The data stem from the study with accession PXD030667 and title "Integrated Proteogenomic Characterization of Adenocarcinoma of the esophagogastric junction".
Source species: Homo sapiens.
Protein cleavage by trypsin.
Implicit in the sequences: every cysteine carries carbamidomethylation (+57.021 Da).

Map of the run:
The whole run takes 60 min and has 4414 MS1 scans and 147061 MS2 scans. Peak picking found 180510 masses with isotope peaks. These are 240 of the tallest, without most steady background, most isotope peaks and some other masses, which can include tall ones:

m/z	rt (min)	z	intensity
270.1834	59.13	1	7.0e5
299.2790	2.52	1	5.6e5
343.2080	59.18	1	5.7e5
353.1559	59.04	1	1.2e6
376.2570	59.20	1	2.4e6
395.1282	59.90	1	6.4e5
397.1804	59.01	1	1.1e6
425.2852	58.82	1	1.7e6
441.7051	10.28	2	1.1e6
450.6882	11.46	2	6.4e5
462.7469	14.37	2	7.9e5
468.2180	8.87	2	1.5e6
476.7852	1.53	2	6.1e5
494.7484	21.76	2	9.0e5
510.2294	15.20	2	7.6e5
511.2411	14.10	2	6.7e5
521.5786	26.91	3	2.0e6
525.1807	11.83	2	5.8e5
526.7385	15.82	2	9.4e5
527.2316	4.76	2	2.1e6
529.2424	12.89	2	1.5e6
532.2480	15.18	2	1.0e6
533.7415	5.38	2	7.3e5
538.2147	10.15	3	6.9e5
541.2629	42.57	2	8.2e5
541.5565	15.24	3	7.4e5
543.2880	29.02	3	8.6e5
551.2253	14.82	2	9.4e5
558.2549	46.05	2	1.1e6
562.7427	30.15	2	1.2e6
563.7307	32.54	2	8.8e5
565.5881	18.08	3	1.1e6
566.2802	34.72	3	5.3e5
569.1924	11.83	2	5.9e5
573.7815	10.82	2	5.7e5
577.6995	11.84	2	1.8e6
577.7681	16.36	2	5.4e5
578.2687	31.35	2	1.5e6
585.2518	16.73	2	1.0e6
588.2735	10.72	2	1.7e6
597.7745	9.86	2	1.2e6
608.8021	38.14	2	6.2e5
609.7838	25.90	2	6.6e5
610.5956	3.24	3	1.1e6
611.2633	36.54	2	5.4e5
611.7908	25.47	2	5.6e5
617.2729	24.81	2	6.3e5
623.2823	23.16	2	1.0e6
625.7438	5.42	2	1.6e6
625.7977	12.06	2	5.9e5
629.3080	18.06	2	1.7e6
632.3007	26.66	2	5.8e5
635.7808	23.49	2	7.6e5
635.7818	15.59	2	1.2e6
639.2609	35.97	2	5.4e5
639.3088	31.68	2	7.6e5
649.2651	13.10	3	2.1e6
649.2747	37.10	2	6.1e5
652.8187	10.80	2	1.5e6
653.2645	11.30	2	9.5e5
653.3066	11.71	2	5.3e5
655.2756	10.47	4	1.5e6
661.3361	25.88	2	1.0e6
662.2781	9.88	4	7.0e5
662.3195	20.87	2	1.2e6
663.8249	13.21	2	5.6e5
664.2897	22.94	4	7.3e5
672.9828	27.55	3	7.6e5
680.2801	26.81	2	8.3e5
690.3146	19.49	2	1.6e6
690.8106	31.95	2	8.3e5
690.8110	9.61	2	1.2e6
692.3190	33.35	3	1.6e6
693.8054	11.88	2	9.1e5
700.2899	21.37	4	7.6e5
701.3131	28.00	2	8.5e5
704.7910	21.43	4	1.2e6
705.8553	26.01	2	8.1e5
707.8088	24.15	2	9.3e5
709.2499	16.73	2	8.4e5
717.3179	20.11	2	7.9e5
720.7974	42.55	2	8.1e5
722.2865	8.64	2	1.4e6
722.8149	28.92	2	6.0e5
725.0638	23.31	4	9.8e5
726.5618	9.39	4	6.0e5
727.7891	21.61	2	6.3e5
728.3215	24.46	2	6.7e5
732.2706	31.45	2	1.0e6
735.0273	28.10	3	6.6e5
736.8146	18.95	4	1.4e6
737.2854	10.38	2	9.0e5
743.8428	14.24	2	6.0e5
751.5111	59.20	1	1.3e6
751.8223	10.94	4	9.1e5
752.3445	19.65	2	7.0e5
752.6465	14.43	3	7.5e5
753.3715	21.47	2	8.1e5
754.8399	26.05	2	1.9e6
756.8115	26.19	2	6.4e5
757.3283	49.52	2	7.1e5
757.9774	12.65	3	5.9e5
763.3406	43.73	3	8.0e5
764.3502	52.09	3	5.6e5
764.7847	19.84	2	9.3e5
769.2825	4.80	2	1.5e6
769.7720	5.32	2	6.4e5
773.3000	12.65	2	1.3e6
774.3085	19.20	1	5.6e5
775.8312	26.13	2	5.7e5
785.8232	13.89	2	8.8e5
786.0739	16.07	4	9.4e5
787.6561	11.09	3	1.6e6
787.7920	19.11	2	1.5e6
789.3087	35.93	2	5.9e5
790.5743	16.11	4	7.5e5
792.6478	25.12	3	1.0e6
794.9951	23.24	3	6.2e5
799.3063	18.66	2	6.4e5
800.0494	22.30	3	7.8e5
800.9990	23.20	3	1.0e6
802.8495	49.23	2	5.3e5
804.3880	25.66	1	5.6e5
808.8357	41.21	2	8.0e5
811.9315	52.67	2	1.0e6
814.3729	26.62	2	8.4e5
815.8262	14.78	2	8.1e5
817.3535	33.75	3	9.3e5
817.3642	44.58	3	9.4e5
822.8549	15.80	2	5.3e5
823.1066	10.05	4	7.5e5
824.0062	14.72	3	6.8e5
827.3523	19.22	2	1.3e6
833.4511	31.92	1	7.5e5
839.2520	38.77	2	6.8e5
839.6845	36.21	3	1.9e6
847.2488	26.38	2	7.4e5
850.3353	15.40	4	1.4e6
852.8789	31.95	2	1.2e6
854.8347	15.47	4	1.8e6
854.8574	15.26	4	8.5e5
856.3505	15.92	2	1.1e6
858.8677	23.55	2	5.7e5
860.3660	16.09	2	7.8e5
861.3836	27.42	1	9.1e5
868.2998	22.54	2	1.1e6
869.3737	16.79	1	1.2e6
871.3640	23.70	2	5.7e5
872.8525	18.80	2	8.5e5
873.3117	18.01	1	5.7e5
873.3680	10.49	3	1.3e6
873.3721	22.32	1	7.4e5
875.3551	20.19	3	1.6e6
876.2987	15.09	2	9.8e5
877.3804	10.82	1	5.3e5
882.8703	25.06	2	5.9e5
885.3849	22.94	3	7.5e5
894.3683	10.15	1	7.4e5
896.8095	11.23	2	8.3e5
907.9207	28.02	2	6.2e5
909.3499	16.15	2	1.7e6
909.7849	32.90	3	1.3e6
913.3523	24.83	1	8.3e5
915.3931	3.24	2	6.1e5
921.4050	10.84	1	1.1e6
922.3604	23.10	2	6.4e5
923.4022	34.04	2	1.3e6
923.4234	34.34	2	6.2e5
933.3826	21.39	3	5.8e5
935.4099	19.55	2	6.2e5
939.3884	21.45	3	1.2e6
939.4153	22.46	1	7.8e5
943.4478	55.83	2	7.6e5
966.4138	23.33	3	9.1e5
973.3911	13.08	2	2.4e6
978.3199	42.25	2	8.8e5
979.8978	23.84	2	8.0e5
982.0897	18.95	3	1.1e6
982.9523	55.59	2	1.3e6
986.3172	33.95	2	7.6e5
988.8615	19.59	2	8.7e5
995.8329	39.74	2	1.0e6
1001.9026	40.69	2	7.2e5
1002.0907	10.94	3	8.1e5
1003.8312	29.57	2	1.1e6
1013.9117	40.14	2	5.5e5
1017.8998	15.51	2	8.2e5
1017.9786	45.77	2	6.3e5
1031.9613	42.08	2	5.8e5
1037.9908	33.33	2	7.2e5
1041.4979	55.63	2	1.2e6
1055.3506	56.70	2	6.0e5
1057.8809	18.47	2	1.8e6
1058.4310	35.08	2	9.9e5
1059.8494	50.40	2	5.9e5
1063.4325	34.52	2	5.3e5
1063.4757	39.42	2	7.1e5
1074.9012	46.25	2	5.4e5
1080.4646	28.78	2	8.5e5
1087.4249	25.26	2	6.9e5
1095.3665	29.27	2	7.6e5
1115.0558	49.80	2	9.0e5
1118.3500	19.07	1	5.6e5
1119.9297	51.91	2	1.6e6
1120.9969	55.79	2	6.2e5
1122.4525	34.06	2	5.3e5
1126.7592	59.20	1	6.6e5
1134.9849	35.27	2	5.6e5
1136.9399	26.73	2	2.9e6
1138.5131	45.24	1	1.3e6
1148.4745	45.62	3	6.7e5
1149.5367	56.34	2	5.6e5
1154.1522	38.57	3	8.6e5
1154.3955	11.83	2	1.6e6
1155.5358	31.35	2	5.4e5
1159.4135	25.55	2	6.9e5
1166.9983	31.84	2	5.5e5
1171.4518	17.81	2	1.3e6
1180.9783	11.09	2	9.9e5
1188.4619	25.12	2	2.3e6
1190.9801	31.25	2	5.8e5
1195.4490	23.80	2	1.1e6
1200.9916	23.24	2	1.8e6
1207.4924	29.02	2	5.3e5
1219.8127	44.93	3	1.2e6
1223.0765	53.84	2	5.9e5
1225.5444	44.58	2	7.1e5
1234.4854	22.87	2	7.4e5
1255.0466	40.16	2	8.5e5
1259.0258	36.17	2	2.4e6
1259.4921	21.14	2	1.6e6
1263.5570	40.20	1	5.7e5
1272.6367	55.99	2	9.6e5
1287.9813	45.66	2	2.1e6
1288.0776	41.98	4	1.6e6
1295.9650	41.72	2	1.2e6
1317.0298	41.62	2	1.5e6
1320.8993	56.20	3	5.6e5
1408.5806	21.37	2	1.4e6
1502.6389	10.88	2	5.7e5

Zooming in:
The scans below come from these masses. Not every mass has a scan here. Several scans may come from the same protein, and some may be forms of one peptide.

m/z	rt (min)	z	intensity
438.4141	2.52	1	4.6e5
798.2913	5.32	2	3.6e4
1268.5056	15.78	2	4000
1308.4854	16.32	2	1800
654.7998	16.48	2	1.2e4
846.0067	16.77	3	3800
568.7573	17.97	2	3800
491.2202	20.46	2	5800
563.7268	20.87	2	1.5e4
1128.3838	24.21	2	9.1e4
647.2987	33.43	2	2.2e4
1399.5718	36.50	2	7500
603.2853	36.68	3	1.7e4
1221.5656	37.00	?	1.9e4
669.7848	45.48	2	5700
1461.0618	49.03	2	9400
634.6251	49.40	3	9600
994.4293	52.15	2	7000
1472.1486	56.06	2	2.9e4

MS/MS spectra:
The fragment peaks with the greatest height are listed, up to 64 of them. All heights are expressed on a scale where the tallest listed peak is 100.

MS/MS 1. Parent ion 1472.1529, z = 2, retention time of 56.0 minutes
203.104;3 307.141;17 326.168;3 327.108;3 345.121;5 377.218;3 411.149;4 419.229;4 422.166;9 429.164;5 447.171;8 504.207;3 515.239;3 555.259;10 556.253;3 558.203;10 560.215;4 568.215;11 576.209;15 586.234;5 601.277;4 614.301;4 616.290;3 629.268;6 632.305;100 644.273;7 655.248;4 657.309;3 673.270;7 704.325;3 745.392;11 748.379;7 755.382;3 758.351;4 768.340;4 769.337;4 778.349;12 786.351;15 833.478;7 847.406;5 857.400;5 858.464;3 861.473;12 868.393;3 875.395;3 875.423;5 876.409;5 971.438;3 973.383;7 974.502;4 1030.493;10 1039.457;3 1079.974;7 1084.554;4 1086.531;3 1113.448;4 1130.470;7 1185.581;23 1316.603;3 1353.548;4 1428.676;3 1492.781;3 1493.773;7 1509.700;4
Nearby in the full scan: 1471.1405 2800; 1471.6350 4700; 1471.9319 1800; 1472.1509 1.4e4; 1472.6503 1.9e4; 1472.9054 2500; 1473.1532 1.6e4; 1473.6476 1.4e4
Matches:
- TEESEPLPSCPGS[Phospho]PPLPDDLLPLDCK	good, 90%
Peaks accounted for: 307.141 y2; 422.166 y3; 632.305 y5; 745.392 y6; 858.464 y7; 1185.581 y10; 1492.781 y13; 447.171 b4; 576.209 b5; 673.270 b6; 786.351 b7; 1130.470 b10; 614.301 y5-H2O; 1030.493 y19-H3PO4^2+; 429.164 b4-H2O; 558.203 b5-H2O; 655.248 b6-H2O; 768.340 b7-H2O; 1353.548 b13-H3PO4; 203.104 a2; 758.351 a7; 326.168 internal LPD; 345.121 internal PSC; 555.259 internal PLPSC; 629.268 internal PGS[Phospho]PPL

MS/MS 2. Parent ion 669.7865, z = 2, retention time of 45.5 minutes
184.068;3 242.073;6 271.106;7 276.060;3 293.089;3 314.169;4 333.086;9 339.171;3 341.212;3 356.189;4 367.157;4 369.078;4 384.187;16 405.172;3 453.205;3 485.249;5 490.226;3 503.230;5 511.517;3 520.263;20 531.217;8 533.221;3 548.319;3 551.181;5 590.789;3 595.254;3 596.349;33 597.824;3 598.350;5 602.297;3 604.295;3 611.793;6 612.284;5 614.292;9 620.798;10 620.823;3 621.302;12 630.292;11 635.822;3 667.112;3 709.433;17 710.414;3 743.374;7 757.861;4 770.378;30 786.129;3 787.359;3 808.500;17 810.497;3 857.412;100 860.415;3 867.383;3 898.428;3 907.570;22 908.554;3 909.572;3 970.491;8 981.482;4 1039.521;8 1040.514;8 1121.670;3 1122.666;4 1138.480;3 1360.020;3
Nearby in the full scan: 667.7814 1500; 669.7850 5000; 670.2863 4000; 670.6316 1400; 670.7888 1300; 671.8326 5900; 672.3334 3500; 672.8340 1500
Matches:
- SNS[Phospho]ISVGEFYR	good, 85%
- S[Phospho]NSISVGEFYR	speculative, 15%
Peaks accounted for, taking the likeliest candidate: 485.249 y3; 614.292 y4; 770.378 y6; 857.412 y7; 970.491 y8; 369.078 b3; 1039.521 y9-H3PO4; 520.263 y9-H3PO4^2+; 184.068 b2-H2O; 271.106 b3-H3PO4; 384.187 b4-H3PO4; 551.181 b5-H2O; 620.798 p-H3PO4^2+; 621.302 p-H3PO4^2+ iso1

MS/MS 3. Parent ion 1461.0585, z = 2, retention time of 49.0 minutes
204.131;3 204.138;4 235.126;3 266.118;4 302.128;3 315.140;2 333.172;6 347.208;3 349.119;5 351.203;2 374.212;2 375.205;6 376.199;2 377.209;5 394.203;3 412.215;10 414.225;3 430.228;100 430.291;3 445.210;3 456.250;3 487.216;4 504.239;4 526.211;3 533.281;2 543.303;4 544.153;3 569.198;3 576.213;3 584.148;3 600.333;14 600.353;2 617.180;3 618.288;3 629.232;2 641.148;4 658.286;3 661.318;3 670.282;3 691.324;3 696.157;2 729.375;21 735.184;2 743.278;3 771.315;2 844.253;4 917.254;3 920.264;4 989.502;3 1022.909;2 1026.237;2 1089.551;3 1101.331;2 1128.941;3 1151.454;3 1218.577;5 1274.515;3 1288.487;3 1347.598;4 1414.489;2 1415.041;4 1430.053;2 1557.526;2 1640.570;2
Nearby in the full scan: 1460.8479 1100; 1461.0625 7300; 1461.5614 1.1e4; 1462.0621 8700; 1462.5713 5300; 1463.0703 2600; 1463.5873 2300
Matches:
- NFLENADDS[Phospho]DEDEENDM[Oxidation]IEGIPEGK	good, 90%
Peaks accounted for: 204.131 y2; 333.172 y3; 430.228 y4; 600.333 y6; 729.375 y7; 989.502 y9; 1218.577 y11; 1347.598 y12; 375.205 b3; 504.239 b4; 618.288 b5; 412.215 y4-H2O; 487.216 b4-NH3; 347.208 a3

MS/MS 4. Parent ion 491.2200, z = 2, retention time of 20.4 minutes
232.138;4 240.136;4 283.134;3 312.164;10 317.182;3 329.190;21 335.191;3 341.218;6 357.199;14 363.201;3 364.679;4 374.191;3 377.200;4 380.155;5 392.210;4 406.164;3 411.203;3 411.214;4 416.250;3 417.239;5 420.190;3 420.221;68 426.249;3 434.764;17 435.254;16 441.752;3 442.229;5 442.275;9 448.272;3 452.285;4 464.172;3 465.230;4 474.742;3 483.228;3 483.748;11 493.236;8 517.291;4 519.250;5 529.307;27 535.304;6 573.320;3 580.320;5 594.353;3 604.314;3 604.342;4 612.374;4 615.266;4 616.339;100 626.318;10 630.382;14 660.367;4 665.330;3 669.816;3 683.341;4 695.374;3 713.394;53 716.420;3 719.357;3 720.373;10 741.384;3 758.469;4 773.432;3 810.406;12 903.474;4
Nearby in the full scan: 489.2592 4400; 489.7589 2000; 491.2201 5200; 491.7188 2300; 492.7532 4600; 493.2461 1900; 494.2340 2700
Matches:
- TS[Phospho]PSSLPGR	fair, 80%
- T[Phospho]SPSSLPGR	speculative, 15%
Peaks accounted for, taking the likeliest candidate: 232.138 y2; 329.190 y3; 442.275 y4; 529.307 y5; 616.339 y6; 713.394 y7; 357.199 y7^2+; 312.164 y3-NH3; 695.374 y7-H2O; 442.229 p-H3PO4^2+

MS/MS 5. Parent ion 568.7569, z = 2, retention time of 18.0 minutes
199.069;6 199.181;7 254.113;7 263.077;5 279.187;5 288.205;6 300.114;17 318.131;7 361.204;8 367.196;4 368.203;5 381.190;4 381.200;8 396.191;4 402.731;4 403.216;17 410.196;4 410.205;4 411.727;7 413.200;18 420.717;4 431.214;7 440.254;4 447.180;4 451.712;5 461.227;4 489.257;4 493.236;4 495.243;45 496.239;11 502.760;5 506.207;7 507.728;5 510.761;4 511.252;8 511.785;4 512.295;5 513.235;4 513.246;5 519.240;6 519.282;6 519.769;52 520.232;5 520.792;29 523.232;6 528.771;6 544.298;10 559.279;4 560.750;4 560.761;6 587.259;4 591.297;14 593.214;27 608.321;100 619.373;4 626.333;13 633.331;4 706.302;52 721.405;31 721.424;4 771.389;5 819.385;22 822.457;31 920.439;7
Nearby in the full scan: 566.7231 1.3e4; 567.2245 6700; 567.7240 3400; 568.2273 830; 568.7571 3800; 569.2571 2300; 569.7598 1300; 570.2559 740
Matches:
- DTTIINHS[Phospho]R	firm, 99%
Peaks accounted for: 593.214 y4; 706.302 y5; 819.385 y6; 410.196 y6^2+; 920.439 y7; 511.252 y8^2+; 318.131 b3; 431.214 b4; 544.298 b5; 381.200 y3-H3PO4; 495.243 y4-H3PO4; 608.321 y5-H3PO4; 721.405 y6-H3PO4; 361.204 y6-H3PO4^2+; 822.457 y7-H3PO4; 411.727 y7-H3PO4^2+; 451.712 y7-H2O^2+; 199.069 b2-H2O; 300.114 b3-H2O; 413.200 b4-H2O; 519.769 p-H3PO4^2+

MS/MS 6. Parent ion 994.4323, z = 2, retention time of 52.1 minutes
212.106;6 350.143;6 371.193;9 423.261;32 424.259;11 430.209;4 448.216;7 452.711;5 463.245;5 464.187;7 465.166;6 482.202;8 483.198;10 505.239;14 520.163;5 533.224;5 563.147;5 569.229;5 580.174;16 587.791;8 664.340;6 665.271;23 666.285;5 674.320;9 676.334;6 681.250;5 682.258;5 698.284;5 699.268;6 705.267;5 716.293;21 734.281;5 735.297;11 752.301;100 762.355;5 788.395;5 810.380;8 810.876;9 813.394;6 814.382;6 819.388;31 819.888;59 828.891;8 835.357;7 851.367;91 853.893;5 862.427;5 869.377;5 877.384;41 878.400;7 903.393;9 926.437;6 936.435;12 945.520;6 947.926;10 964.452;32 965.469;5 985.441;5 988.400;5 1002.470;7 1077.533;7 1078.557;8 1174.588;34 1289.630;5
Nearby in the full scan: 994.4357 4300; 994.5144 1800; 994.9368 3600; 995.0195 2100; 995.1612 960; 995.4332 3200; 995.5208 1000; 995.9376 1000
Matches:
- FSPNSS[Phospho]NPIIVSCGWDK	fair, 75%
- FSPNS[Phospho]SNPIIVSCGWDK	speculative, 20%
Peaks accounted for, taking the likeliest candidate: 448.216 y3; 505.239 y4; 665.271 y5; 752.301 y6; 851.367 y7; 964.452 y8; 1077.533 y9; 1174.588 y10; 587.791 y10^2+; 877.384 y15^2+; 430.209 y3-H2O; 734.281 y6-H2O; 716.293 b7-H3PO4; 926.437 b9-H3PO4; 580.174 internal PNSS[Phospho]N

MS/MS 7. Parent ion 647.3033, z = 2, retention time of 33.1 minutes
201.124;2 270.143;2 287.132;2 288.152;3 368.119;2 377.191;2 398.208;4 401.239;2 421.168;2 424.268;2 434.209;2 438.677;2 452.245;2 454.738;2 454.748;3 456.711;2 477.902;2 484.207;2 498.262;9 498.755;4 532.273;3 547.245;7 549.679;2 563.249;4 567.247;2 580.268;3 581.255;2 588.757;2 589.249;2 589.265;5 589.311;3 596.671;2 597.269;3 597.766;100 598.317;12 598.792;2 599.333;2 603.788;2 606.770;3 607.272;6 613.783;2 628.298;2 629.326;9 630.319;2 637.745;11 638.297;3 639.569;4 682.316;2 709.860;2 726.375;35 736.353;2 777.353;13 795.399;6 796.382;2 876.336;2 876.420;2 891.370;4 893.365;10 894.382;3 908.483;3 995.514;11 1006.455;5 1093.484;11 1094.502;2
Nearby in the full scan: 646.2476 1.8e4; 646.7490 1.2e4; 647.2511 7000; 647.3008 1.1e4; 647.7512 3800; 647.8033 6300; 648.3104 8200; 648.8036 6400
Matches:
- SLSIS[Phospho]RNKT[Phospho]K	firm, 99%
Peaks accounted for: 726.375 y5; 893.365 y6; 1006.455 y7; 1093.484 y8; 547.245 y8^2+; 603.788 y9^2+; 201.124 b2; 401.239 b4; 795.399 y6-H3PO4; 876.336 y6-NH3; 438.677 y6-NH3^2+; 908.483 y7-H3PO4; 454.738 y7-H3PO4^2+; 995.514 y8-H3PO4; 498.262 y8-H3PO4^2+; 270.143 b3-H2O; 598.317 p-H3PO4^2+; 638.297 p-H2O^2+

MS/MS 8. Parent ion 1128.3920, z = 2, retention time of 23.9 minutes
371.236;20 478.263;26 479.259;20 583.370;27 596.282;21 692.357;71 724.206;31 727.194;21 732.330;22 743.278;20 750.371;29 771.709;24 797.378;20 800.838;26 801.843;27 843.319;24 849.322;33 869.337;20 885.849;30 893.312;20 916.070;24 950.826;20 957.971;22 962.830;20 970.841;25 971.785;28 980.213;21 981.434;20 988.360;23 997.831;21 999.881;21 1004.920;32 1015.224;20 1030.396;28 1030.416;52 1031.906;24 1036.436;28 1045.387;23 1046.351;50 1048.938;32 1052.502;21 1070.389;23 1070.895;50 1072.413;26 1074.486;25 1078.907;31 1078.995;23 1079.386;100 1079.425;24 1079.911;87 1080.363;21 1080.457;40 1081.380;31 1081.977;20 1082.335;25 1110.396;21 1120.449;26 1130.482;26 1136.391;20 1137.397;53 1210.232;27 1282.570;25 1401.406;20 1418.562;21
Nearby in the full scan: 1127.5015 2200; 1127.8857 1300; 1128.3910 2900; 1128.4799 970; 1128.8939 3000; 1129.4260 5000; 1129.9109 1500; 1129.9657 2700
Matches:
- KEDDS[Phospho]S[Phospho]QSS[Phospho]TCVVDTTTR	speculative, 30%
- KEDDS[Phospho]SQS[Phospho]S[Phospho]TCVVDTTTR	speculative, 25%
- KEDDSS[Phospho]QS[Phospho]S[Phospho]TCVVDTTTR	speculative, 20%
- KEDDS[Phospho]S[Phospho]QS[Phospho]STCVVDTTTR	speculative, 5%
Peaks accounted for, taking the likeliest candidate: 478.263 y4; 692.357 y6; 1052.502 y9; 893.312 y15-H3PO4^2+; 950.826 y16-H3PO4^2+; 724.206 b6-H3PO4; 1079.425 p-H3PO4^2+

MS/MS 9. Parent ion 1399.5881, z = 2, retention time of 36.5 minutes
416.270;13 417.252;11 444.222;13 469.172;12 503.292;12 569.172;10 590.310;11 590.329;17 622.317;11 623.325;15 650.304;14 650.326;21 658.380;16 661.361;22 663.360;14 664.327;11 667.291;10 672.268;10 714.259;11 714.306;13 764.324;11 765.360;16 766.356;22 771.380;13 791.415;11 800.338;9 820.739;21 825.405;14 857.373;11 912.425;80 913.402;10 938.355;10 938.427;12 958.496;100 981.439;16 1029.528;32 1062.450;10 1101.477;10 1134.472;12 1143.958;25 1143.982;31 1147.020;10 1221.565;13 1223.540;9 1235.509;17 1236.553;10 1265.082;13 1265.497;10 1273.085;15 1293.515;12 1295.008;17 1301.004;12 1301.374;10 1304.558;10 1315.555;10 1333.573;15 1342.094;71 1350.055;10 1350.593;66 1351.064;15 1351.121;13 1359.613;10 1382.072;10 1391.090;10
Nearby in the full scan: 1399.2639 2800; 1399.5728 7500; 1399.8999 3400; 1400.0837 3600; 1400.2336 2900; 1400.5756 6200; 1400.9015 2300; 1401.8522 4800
Matches:
- VIGQDHDFS[Phospho]ESSEEEAPAEASSGALR	speculative, 35%
- VIGQDHDFSESS[Phospho]EEEAPAEASSGALR	speculative, 30%
- VIGQDHDFSES[Phospho]SEEEAPAEASSGALR	speculative, 25%
Peaks accounted for, taking the likeliest candidate: 416.270 y4; 503.292 y5; 590.329 y6; 661.361 y7; 958.496 y10; 1029.528 y11; 1293.515 y24^2+; 1350.055 y25^2+; 650.326 b6; 765.360 b7; 912.425 b8; 1134.472 y21-H2O^2+; 981.439 b9-H3PO4; 1350.593 p-H3PO4^2+; 1391.090 p-NH3^2+

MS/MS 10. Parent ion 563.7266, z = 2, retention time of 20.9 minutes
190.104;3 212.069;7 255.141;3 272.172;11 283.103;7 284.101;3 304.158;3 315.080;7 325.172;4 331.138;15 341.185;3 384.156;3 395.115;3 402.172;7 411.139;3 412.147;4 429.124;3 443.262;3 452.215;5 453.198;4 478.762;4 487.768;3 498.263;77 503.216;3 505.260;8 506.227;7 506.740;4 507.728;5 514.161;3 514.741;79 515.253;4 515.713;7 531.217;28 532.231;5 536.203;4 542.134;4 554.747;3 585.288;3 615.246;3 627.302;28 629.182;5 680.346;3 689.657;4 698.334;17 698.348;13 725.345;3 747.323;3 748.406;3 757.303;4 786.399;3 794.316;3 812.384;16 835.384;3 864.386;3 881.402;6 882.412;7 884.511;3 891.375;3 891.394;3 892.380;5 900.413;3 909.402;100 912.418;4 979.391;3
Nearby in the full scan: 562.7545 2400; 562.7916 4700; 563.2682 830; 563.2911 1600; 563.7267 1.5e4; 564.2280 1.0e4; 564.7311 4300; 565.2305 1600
Matches:
- FS[Phospho]NAEPEPR	firm, 99%
Peaks accounted for: 272.172 y2; 498.263 y4; 627.302 y5; 698.348 y6; 812.384 y7; 979.391 y8; 315.080 b2; 429.124 b3; 255.141 y2-NH3; 680.346 y6-H2O; 881.402 y8-H3PO4; 331.138 b3-H3PO4; 402.172 b4-H3PO4; 531.217 b5-H3PO4; 757.303 b7-H3PO4; 514.741 p-H3PO4^2+; 453.198 internal EPEP; 882.412 y8-H3PO4 iso1

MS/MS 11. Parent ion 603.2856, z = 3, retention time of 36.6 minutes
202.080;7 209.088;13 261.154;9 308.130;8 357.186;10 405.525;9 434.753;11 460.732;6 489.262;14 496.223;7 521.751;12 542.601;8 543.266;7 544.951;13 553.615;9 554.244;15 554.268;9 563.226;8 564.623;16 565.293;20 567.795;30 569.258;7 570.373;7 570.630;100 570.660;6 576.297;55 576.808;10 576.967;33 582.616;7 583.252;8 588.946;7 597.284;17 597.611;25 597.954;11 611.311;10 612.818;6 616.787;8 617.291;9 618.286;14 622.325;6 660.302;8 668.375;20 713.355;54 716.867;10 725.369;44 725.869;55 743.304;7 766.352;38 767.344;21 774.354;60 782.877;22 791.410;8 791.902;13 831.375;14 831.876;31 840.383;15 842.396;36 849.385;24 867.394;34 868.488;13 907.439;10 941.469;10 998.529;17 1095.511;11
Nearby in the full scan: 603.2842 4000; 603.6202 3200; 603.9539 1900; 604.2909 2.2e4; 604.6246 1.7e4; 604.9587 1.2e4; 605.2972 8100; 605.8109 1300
Matches:
- LRLS[Phospho]TDTVEHSLDNK	fair, 80%
- LRLST[Phospho]DTVEHSLDNK	speculative, 15%
Peaks accounted for, taking the likeliest candidate: 261.154 y2; 489.262 y4; 576.297 y5; 713.355 y6; 357.186 y6^2+; 842.396 y7; 941.469 y8; 766.352 b6; 867.394 b7; 1095.511 b9; 616.787 b10^2+; 660.302 b11^2+; 774.354 b13^2+; 831.375 b14^2+; 668.375 b6-H3PO4; 849.385 b7-H2O; 868.488 b8-H3PO4; 434.753 b8-H3PO4^2+; 567.795 b10-H3PO4^2+; 611.311 b11-H3PO4^2+; 725.369 b13-H3PO4^2+; 570.630 p-H3PO4^3+; 597.284 p-H2O^3+; 597.611 p-NH3^3+; 617.291 b10^2+ iso1; 725.869 b13-H3PO4^2+ iso1

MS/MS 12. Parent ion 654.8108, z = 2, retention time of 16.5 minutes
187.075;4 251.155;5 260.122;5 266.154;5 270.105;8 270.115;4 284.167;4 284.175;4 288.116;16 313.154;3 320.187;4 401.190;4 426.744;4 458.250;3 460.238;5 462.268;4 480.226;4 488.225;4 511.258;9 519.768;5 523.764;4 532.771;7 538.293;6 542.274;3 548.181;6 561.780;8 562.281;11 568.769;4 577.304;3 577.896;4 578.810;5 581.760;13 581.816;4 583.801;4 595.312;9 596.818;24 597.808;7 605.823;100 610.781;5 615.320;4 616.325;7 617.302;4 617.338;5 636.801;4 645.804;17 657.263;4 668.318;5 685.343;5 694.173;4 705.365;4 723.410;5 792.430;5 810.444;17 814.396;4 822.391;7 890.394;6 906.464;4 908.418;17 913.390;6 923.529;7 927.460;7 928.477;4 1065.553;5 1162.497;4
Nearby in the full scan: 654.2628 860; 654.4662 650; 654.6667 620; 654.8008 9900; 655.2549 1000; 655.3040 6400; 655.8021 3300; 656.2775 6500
Matches:
- ADTISKS[Phospho]ELHK	firm, 98%
Peaks accounted for: 284.175 y2; 908.418 y7; 511.258 y8^2+; 561.780 y9^2+; 187.075 b2; 288.116 b3; 616.325 b6; 1162.497 b10; 581.760 b10^2+; 595.312 y5-H3PO4; 723.410 y6-H3PO4; 810.444 y7-H3PO4; 923.529 y8-H3PO4; 462.268 y8-H3PO4^2+; 610.781 y10-NH3^2+; 270.105 b3-H2O; 685.343 b7-H3PO4; 814.396 b8-H3PO4; 927.460 b9-H3PO4; 532.771 b10-H3PO4^2+; 260.122 a3; 605.823 p-H3PO4^2+; 645.804 p-H2O^2+; 562.281 y9^2+ iso1

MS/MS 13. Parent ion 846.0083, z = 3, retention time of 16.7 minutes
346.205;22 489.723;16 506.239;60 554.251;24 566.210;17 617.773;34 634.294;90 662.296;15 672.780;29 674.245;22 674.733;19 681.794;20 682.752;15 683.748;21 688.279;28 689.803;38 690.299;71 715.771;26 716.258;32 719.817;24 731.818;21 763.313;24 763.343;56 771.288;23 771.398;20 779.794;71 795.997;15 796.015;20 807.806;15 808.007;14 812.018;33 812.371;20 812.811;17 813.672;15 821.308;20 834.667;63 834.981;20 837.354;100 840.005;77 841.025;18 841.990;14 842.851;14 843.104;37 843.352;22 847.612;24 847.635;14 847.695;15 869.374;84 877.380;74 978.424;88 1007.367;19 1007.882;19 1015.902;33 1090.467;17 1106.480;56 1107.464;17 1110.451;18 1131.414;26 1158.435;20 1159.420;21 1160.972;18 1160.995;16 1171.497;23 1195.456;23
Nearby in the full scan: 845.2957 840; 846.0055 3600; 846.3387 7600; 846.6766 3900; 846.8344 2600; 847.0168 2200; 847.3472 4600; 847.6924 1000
Matches:
- DTTSDKDDS[Phospho]LGSQQTNEQCAQK	tentative, 50%
- DTTS[Phospho]DKDDSLGSQQTNEQCAQK	speculative, 25%
- DTT[Phospho]SDKDDSLGSQQTNEQCAQK	speculative, 10%
- DT[Phospho]TSDKDDSLGSQQTNEQCAQK	speculative, 10%
Peaks accounted for, taking the likeliest candidate: 346.205 y3; 506.239 y4; 634.294 y5; 763.343 y6; 877.380 y7; 978.424 y8; 489.723 y8^2+; 1106.480 y9; 617.773 y10^2+; 689.803 y12^2+; 763.313 b7; 1158.435 b10; 715.771 b13^2+; 779.794 b14^2+; 1015.902 b18^2+; 1131.414 b20^2+; 1195.456 b21^2+; 771.288 b14-NH3^2+; 821.308 b15-H2O^2+; 1007.367 b18-NH3^2+; 840.005 p-H2O^3+

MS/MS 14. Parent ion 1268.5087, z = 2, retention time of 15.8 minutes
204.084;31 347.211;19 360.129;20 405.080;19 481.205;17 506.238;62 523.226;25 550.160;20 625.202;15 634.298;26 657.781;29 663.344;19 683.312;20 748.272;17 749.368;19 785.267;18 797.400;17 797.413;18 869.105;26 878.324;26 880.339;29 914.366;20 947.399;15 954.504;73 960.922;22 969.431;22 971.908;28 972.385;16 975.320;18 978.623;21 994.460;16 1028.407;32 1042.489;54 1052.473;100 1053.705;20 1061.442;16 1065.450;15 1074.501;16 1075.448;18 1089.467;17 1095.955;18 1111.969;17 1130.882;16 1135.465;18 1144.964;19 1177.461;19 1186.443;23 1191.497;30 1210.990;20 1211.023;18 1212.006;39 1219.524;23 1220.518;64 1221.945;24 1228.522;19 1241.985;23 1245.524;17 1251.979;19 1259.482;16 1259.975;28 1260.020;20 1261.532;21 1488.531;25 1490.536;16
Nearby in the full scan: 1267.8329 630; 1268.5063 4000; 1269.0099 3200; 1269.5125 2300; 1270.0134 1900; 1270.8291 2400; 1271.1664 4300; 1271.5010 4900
Matches:
- DTTSDKDDSLGS[Phospho]QQTNEQCAQK	speculative, 30%
- DTTSDKDDS[Phospho]LGSQQTNEQCAQK	speculative, 15%
- DTTSDKDDSLGSQQT[Phospho]NEQCAQK	speculative, 5%
Peaks accounted for, taking the likeliest candidate: 506.238 y4; 634.298 y5; 1210.990 y21^2+; 878.324 b8; 1135.465 b11; 1089.467 y9-NH3; 1061.442 b10-NH3; 1186.443 b21-H2O^2+; 1219.524 p-H3PO4^2+; 1259.482 p-H2O^2+; 1260.020 p-NH3^2+; 1259.975 p-H2O^2+ iso1

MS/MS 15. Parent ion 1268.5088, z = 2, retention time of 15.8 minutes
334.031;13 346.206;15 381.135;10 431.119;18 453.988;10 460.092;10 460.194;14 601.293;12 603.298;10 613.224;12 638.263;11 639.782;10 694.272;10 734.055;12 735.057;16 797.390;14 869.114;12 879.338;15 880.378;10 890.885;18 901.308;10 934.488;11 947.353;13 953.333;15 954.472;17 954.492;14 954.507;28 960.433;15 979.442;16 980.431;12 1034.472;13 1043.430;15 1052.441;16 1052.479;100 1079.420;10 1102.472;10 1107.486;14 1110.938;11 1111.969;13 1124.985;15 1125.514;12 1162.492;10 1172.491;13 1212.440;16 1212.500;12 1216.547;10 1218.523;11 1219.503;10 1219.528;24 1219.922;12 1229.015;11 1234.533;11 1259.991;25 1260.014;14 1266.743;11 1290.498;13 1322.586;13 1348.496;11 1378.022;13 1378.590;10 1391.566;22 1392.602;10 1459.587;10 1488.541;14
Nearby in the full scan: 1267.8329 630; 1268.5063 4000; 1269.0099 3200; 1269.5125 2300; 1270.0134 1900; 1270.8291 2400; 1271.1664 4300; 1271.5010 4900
Matches:
- DTTSDKDDS[Phospho]LGSQQTNEQCAQK	speculative, 30%
- DTTS[Phospho]DKDDSLGSQQTNEQCAQK	speculative, 15%
- DT[Phospho]TSDKDDSLGSQQTNEQCAQK	speculative, 5%
- DTT[Phospho]SDKDDSLGSQQTNEQCAQK	speculative, 5%
Peaks accounted for, taking the likeliest candidate: 346.206 y3; 1234.533 y10; 1378.590 y12; 960.433 y8-H2O; 1216.547 y10-H2O; 947.353 b9-H3PO4; 1219.528 p-H3PO4^2+; 1259.991 p-NH3^2+

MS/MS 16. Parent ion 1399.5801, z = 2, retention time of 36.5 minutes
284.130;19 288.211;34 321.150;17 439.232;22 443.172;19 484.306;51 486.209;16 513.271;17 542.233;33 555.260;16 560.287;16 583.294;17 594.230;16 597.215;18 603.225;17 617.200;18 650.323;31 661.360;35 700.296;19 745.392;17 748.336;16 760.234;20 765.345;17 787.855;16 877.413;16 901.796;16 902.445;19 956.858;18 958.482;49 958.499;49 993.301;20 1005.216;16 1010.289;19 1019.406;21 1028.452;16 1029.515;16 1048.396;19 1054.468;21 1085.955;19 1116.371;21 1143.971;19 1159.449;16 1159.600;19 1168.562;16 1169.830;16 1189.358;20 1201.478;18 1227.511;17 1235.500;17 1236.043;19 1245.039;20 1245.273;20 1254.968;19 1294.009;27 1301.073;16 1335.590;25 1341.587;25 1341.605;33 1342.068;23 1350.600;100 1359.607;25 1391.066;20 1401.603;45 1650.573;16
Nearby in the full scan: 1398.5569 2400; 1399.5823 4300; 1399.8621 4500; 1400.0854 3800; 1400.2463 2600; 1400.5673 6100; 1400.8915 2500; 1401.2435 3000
Matches:
- VIGQDHDFSESS[Phospho]EEEAPAEASSGALR	tentative, 40%
- VIGQDHDFSES[Phospho]SEEEAPAEASSGALR	speculative, 25%
- VIGQDHDFS[Phospho]ESSEEEAPAEASSGALR	speculative, 20%
Peaks accounted for, taking the likeliest candidate: 661.360 y7; 958.499 y10; 1029.515 y11; 513.271 b5; 650.323 b6; 765.345 b7; 1301.073 y25-H3PO4^2+; 748.336 b7-NH3; 1350.600 p-H3PO4^2+; 1391.066 p-NH3^2+

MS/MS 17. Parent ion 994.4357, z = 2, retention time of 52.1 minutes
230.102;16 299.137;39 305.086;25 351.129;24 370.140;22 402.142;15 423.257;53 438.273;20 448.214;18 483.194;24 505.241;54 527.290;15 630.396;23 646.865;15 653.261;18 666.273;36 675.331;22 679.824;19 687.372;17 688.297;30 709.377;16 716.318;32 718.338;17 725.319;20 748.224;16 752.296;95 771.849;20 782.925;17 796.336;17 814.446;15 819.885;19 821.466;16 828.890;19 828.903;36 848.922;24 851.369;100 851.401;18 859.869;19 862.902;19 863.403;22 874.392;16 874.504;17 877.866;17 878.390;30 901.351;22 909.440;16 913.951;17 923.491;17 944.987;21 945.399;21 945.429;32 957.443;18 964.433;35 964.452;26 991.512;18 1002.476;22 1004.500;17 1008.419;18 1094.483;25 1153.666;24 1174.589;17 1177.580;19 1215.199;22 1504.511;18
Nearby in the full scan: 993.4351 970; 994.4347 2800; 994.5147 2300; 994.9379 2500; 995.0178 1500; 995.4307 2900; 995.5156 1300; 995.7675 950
Matches:
- FSPNSS[Phospho]NPIIVSCGWDK	tentative, 40%
- FSPNS[Phospho]SNPIIVSCGWDK	speculative, 25%
- FS[Phospho]PNSSNPIIVSCGWDK	speculative, 20%
Peaks accounted for, taking the likeliest candidate: 448.214 y3; 505.241 y4; 752.296 y6; 851.369 y7; 964.452 y8; 1174.589 y10; 771.849 y13^2+; 945.429 p-H3PO4^2+

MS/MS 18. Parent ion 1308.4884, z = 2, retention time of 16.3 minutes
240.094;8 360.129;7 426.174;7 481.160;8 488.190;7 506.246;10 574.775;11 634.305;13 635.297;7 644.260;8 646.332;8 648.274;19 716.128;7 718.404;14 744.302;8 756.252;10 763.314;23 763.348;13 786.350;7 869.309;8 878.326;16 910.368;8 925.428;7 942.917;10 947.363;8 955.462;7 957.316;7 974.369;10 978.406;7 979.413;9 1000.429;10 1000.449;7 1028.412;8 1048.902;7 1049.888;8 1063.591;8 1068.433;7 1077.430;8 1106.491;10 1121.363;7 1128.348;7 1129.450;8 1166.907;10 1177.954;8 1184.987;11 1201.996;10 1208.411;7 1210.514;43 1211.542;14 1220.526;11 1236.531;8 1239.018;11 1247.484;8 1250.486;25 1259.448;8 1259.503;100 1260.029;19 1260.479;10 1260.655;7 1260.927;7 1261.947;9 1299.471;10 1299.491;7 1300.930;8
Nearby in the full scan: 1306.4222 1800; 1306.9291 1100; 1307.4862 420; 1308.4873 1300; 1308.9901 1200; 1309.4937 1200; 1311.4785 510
Matches:
- DTTSDKDDS[Phospho]LGS[Phospho]QQTNEQCAQK	good, 85%
Peaks accounted for: 506.246 y4; 634.305 y5; 763.348 y6; 1106.491 y9; 1048.902 y17^2+; 648.274 b6; 763.314 b7; 878.326 b8; 1201.996 y21-H3PO4^2+; 947.363 b9-H3PO4; 1259.503 p-H3PO4^2+; 1299.491 p-H2O^2+; 488.190 internal QCAQ

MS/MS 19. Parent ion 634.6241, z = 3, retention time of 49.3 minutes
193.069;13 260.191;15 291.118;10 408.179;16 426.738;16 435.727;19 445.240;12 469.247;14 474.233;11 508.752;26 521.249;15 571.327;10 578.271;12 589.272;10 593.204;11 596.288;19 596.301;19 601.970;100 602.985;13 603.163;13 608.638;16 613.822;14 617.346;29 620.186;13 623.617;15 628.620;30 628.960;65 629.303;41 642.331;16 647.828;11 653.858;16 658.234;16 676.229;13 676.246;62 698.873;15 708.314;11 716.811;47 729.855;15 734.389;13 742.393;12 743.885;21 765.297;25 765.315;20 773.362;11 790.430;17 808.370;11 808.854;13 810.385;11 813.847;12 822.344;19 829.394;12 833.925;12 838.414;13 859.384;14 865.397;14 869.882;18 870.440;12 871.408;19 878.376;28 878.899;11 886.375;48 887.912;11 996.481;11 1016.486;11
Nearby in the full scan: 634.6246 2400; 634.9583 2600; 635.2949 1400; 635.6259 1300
Matches:
- HS[Phospho]NSLGPIFDHEDLLK	good, 85%
- HSNS[Phospho]LGPIFDHEDLLK	speculative, 15%
Peaks accounted for, taking the likeliest candidate: 260.191 y2; 617.346 y5; 1016.486 y8; 508.752 y8^2+; 613.822 y10^2+; 642.331 y11^2+; 698.873 y12^2+; 742.393 y13^2+; 676.246 b6; 886.375 b8; 765.297 b13^2+; 878.376 b15^2+; 833.925 y15-H3PO4^2+; 521.249 b5-H3PO4; 578.271 b6-H3PO4; 658.234 b6-H2O; 829.394 b15-H3PO4^2+; 869.882 b15-NH3^2+; 601.970 p-H3PO4^3+; 628.620 p-H2O^3+; 628.960 p-NH3^3+

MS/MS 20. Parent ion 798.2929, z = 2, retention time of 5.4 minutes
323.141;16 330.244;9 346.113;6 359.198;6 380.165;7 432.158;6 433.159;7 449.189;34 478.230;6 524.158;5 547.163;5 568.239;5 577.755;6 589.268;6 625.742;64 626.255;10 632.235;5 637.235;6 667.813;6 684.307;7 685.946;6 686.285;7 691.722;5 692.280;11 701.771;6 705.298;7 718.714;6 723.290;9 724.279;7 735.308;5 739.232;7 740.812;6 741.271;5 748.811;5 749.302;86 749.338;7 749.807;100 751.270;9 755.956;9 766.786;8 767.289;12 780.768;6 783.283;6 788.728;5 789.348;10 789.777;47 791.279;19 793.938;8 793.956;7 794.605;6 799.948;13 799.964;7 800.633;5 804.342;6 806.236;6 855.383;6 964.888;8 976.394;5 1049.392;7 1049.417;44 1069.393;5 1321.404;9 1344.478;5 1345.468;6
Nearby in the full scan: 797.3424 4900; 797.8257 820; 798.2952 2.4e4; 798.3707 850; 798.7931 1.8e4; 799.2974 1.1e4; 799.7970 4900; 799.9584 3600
Matches:
- NHAGS[Phospho]PGCEESDAGK	firm, 99%
Peaks accounted for: 735.308 y7; 1049.417 y10; 637.235 y12^2+; 1344.478 y13; 741.271 y14^2+; 323.141 b3; 380.165 b4; 547.163 b5; 1321.404 b12; 692.280 y14-H3PO4^2+; 449.189 b5-H3PO4; 749.302 p-H3PO4^2+; 789.777 p-NH3^2+; 749.807 p-H3PO4^2+ iso1

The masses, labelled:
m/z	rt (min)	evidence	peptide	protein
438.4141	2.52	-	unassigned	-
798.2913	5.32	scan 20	NHAGS[Phospho]PGCEESDAGK	CASP2
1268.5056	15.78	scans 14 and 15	DTTSDKDDSLGS[Phospho]QQTNEQCAQK (only a guess)	SP100, if the peptide is right
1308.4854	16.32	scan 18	DTTSDKDDS[Phospho]LGS[Phospho]QQTNEQCAQK	SP100
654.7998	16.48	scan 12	ADTISKS[Phospho]ELHK	SEPTIN8
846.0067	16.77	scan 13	DTTSDKDDS[Phospho]LGSQQTNEQCAQK (site uncertain)	SP100
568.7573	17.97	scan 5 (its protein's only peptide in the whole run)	DTTIINHS[Phospho]R	AMOTL1 (rests on one peptide)
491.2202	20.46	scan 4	TS[Phospho]PSSLPGR (site uncertain)	TMEM201
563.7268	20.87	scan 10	FS[Phospho]NAEPEPR	SEPTIN8
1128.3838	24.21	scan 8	KEDDS[Phospho]S[Phospho]QSS[Phospho]TCVVDTTTR (site uncertain)	TMEM201
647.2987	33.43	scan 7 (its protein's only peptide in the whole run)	SLSIS[Phospho]RNKT[Phospho]K	ZNF518B (rests on one peptide)
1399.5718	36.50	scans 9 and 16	VIGQDHDFSESS[Phospho]EEEAPAEASSGALR (site uncertain)	SP100
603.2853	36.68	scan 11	LRLS[Phospho]TDTVEHSLDNK (site uncertain)	CASP2
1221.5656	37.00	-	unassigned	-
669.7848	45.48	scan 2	SNS[Phospho]ISVGEFYR (site uncertain)	LRRK2
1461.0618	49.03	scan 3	NFLENADDS[Phospho]DEDEENDM[Oxidation]IEGIPEGK	STRN3
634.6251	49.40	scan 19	HS[Phospho]NSLGPIFDHEDLLK (site uncertain)	LRRK2
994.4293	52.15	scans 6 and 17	FSPNSS[Phospho]NPIIVSCGWDK (site uncertain)	RACK1
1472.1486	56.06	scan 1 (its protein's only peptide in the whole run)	TEESEPLPSCPGS[Phospho]PPLPDDLLPLDCK	SUPT7L (rests on one peptide)

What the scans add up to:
- Scans 2 and 19: 2 peptides of Leucine-rich repeat serine/threonine-protein kinase 2 (LRRK2, Q5S007). These scans cover residues 908-918 and 932-947 of its 2527 residues.
- Scans 4 and 8: 2 peptides of Transmembrane protein 201 (TMEM201, Q5SNT2). These scans cover residues 440-448 and 607-624 of its 666 residues.
- Scans 9, 13, 16 and 18: 2 peptides of Nuclear autoantigen Sp-100 (SP100, P23497). These scans cover residues 220-241 and 399-424 of its 879 residues. Scans 14 and 15 may belong here too.
- Scans 10 and 12: 2 peptides of Septin-8 (SEPTIN8, Q92599). These scans cover residues 9-17 and 188-198 of its 483 residues.
- Scans 11 and 20: 2 peptides of Caspase-2 (CASP2, P42575). These scans cover residues 154-168 and 336-350 of its 452 residues.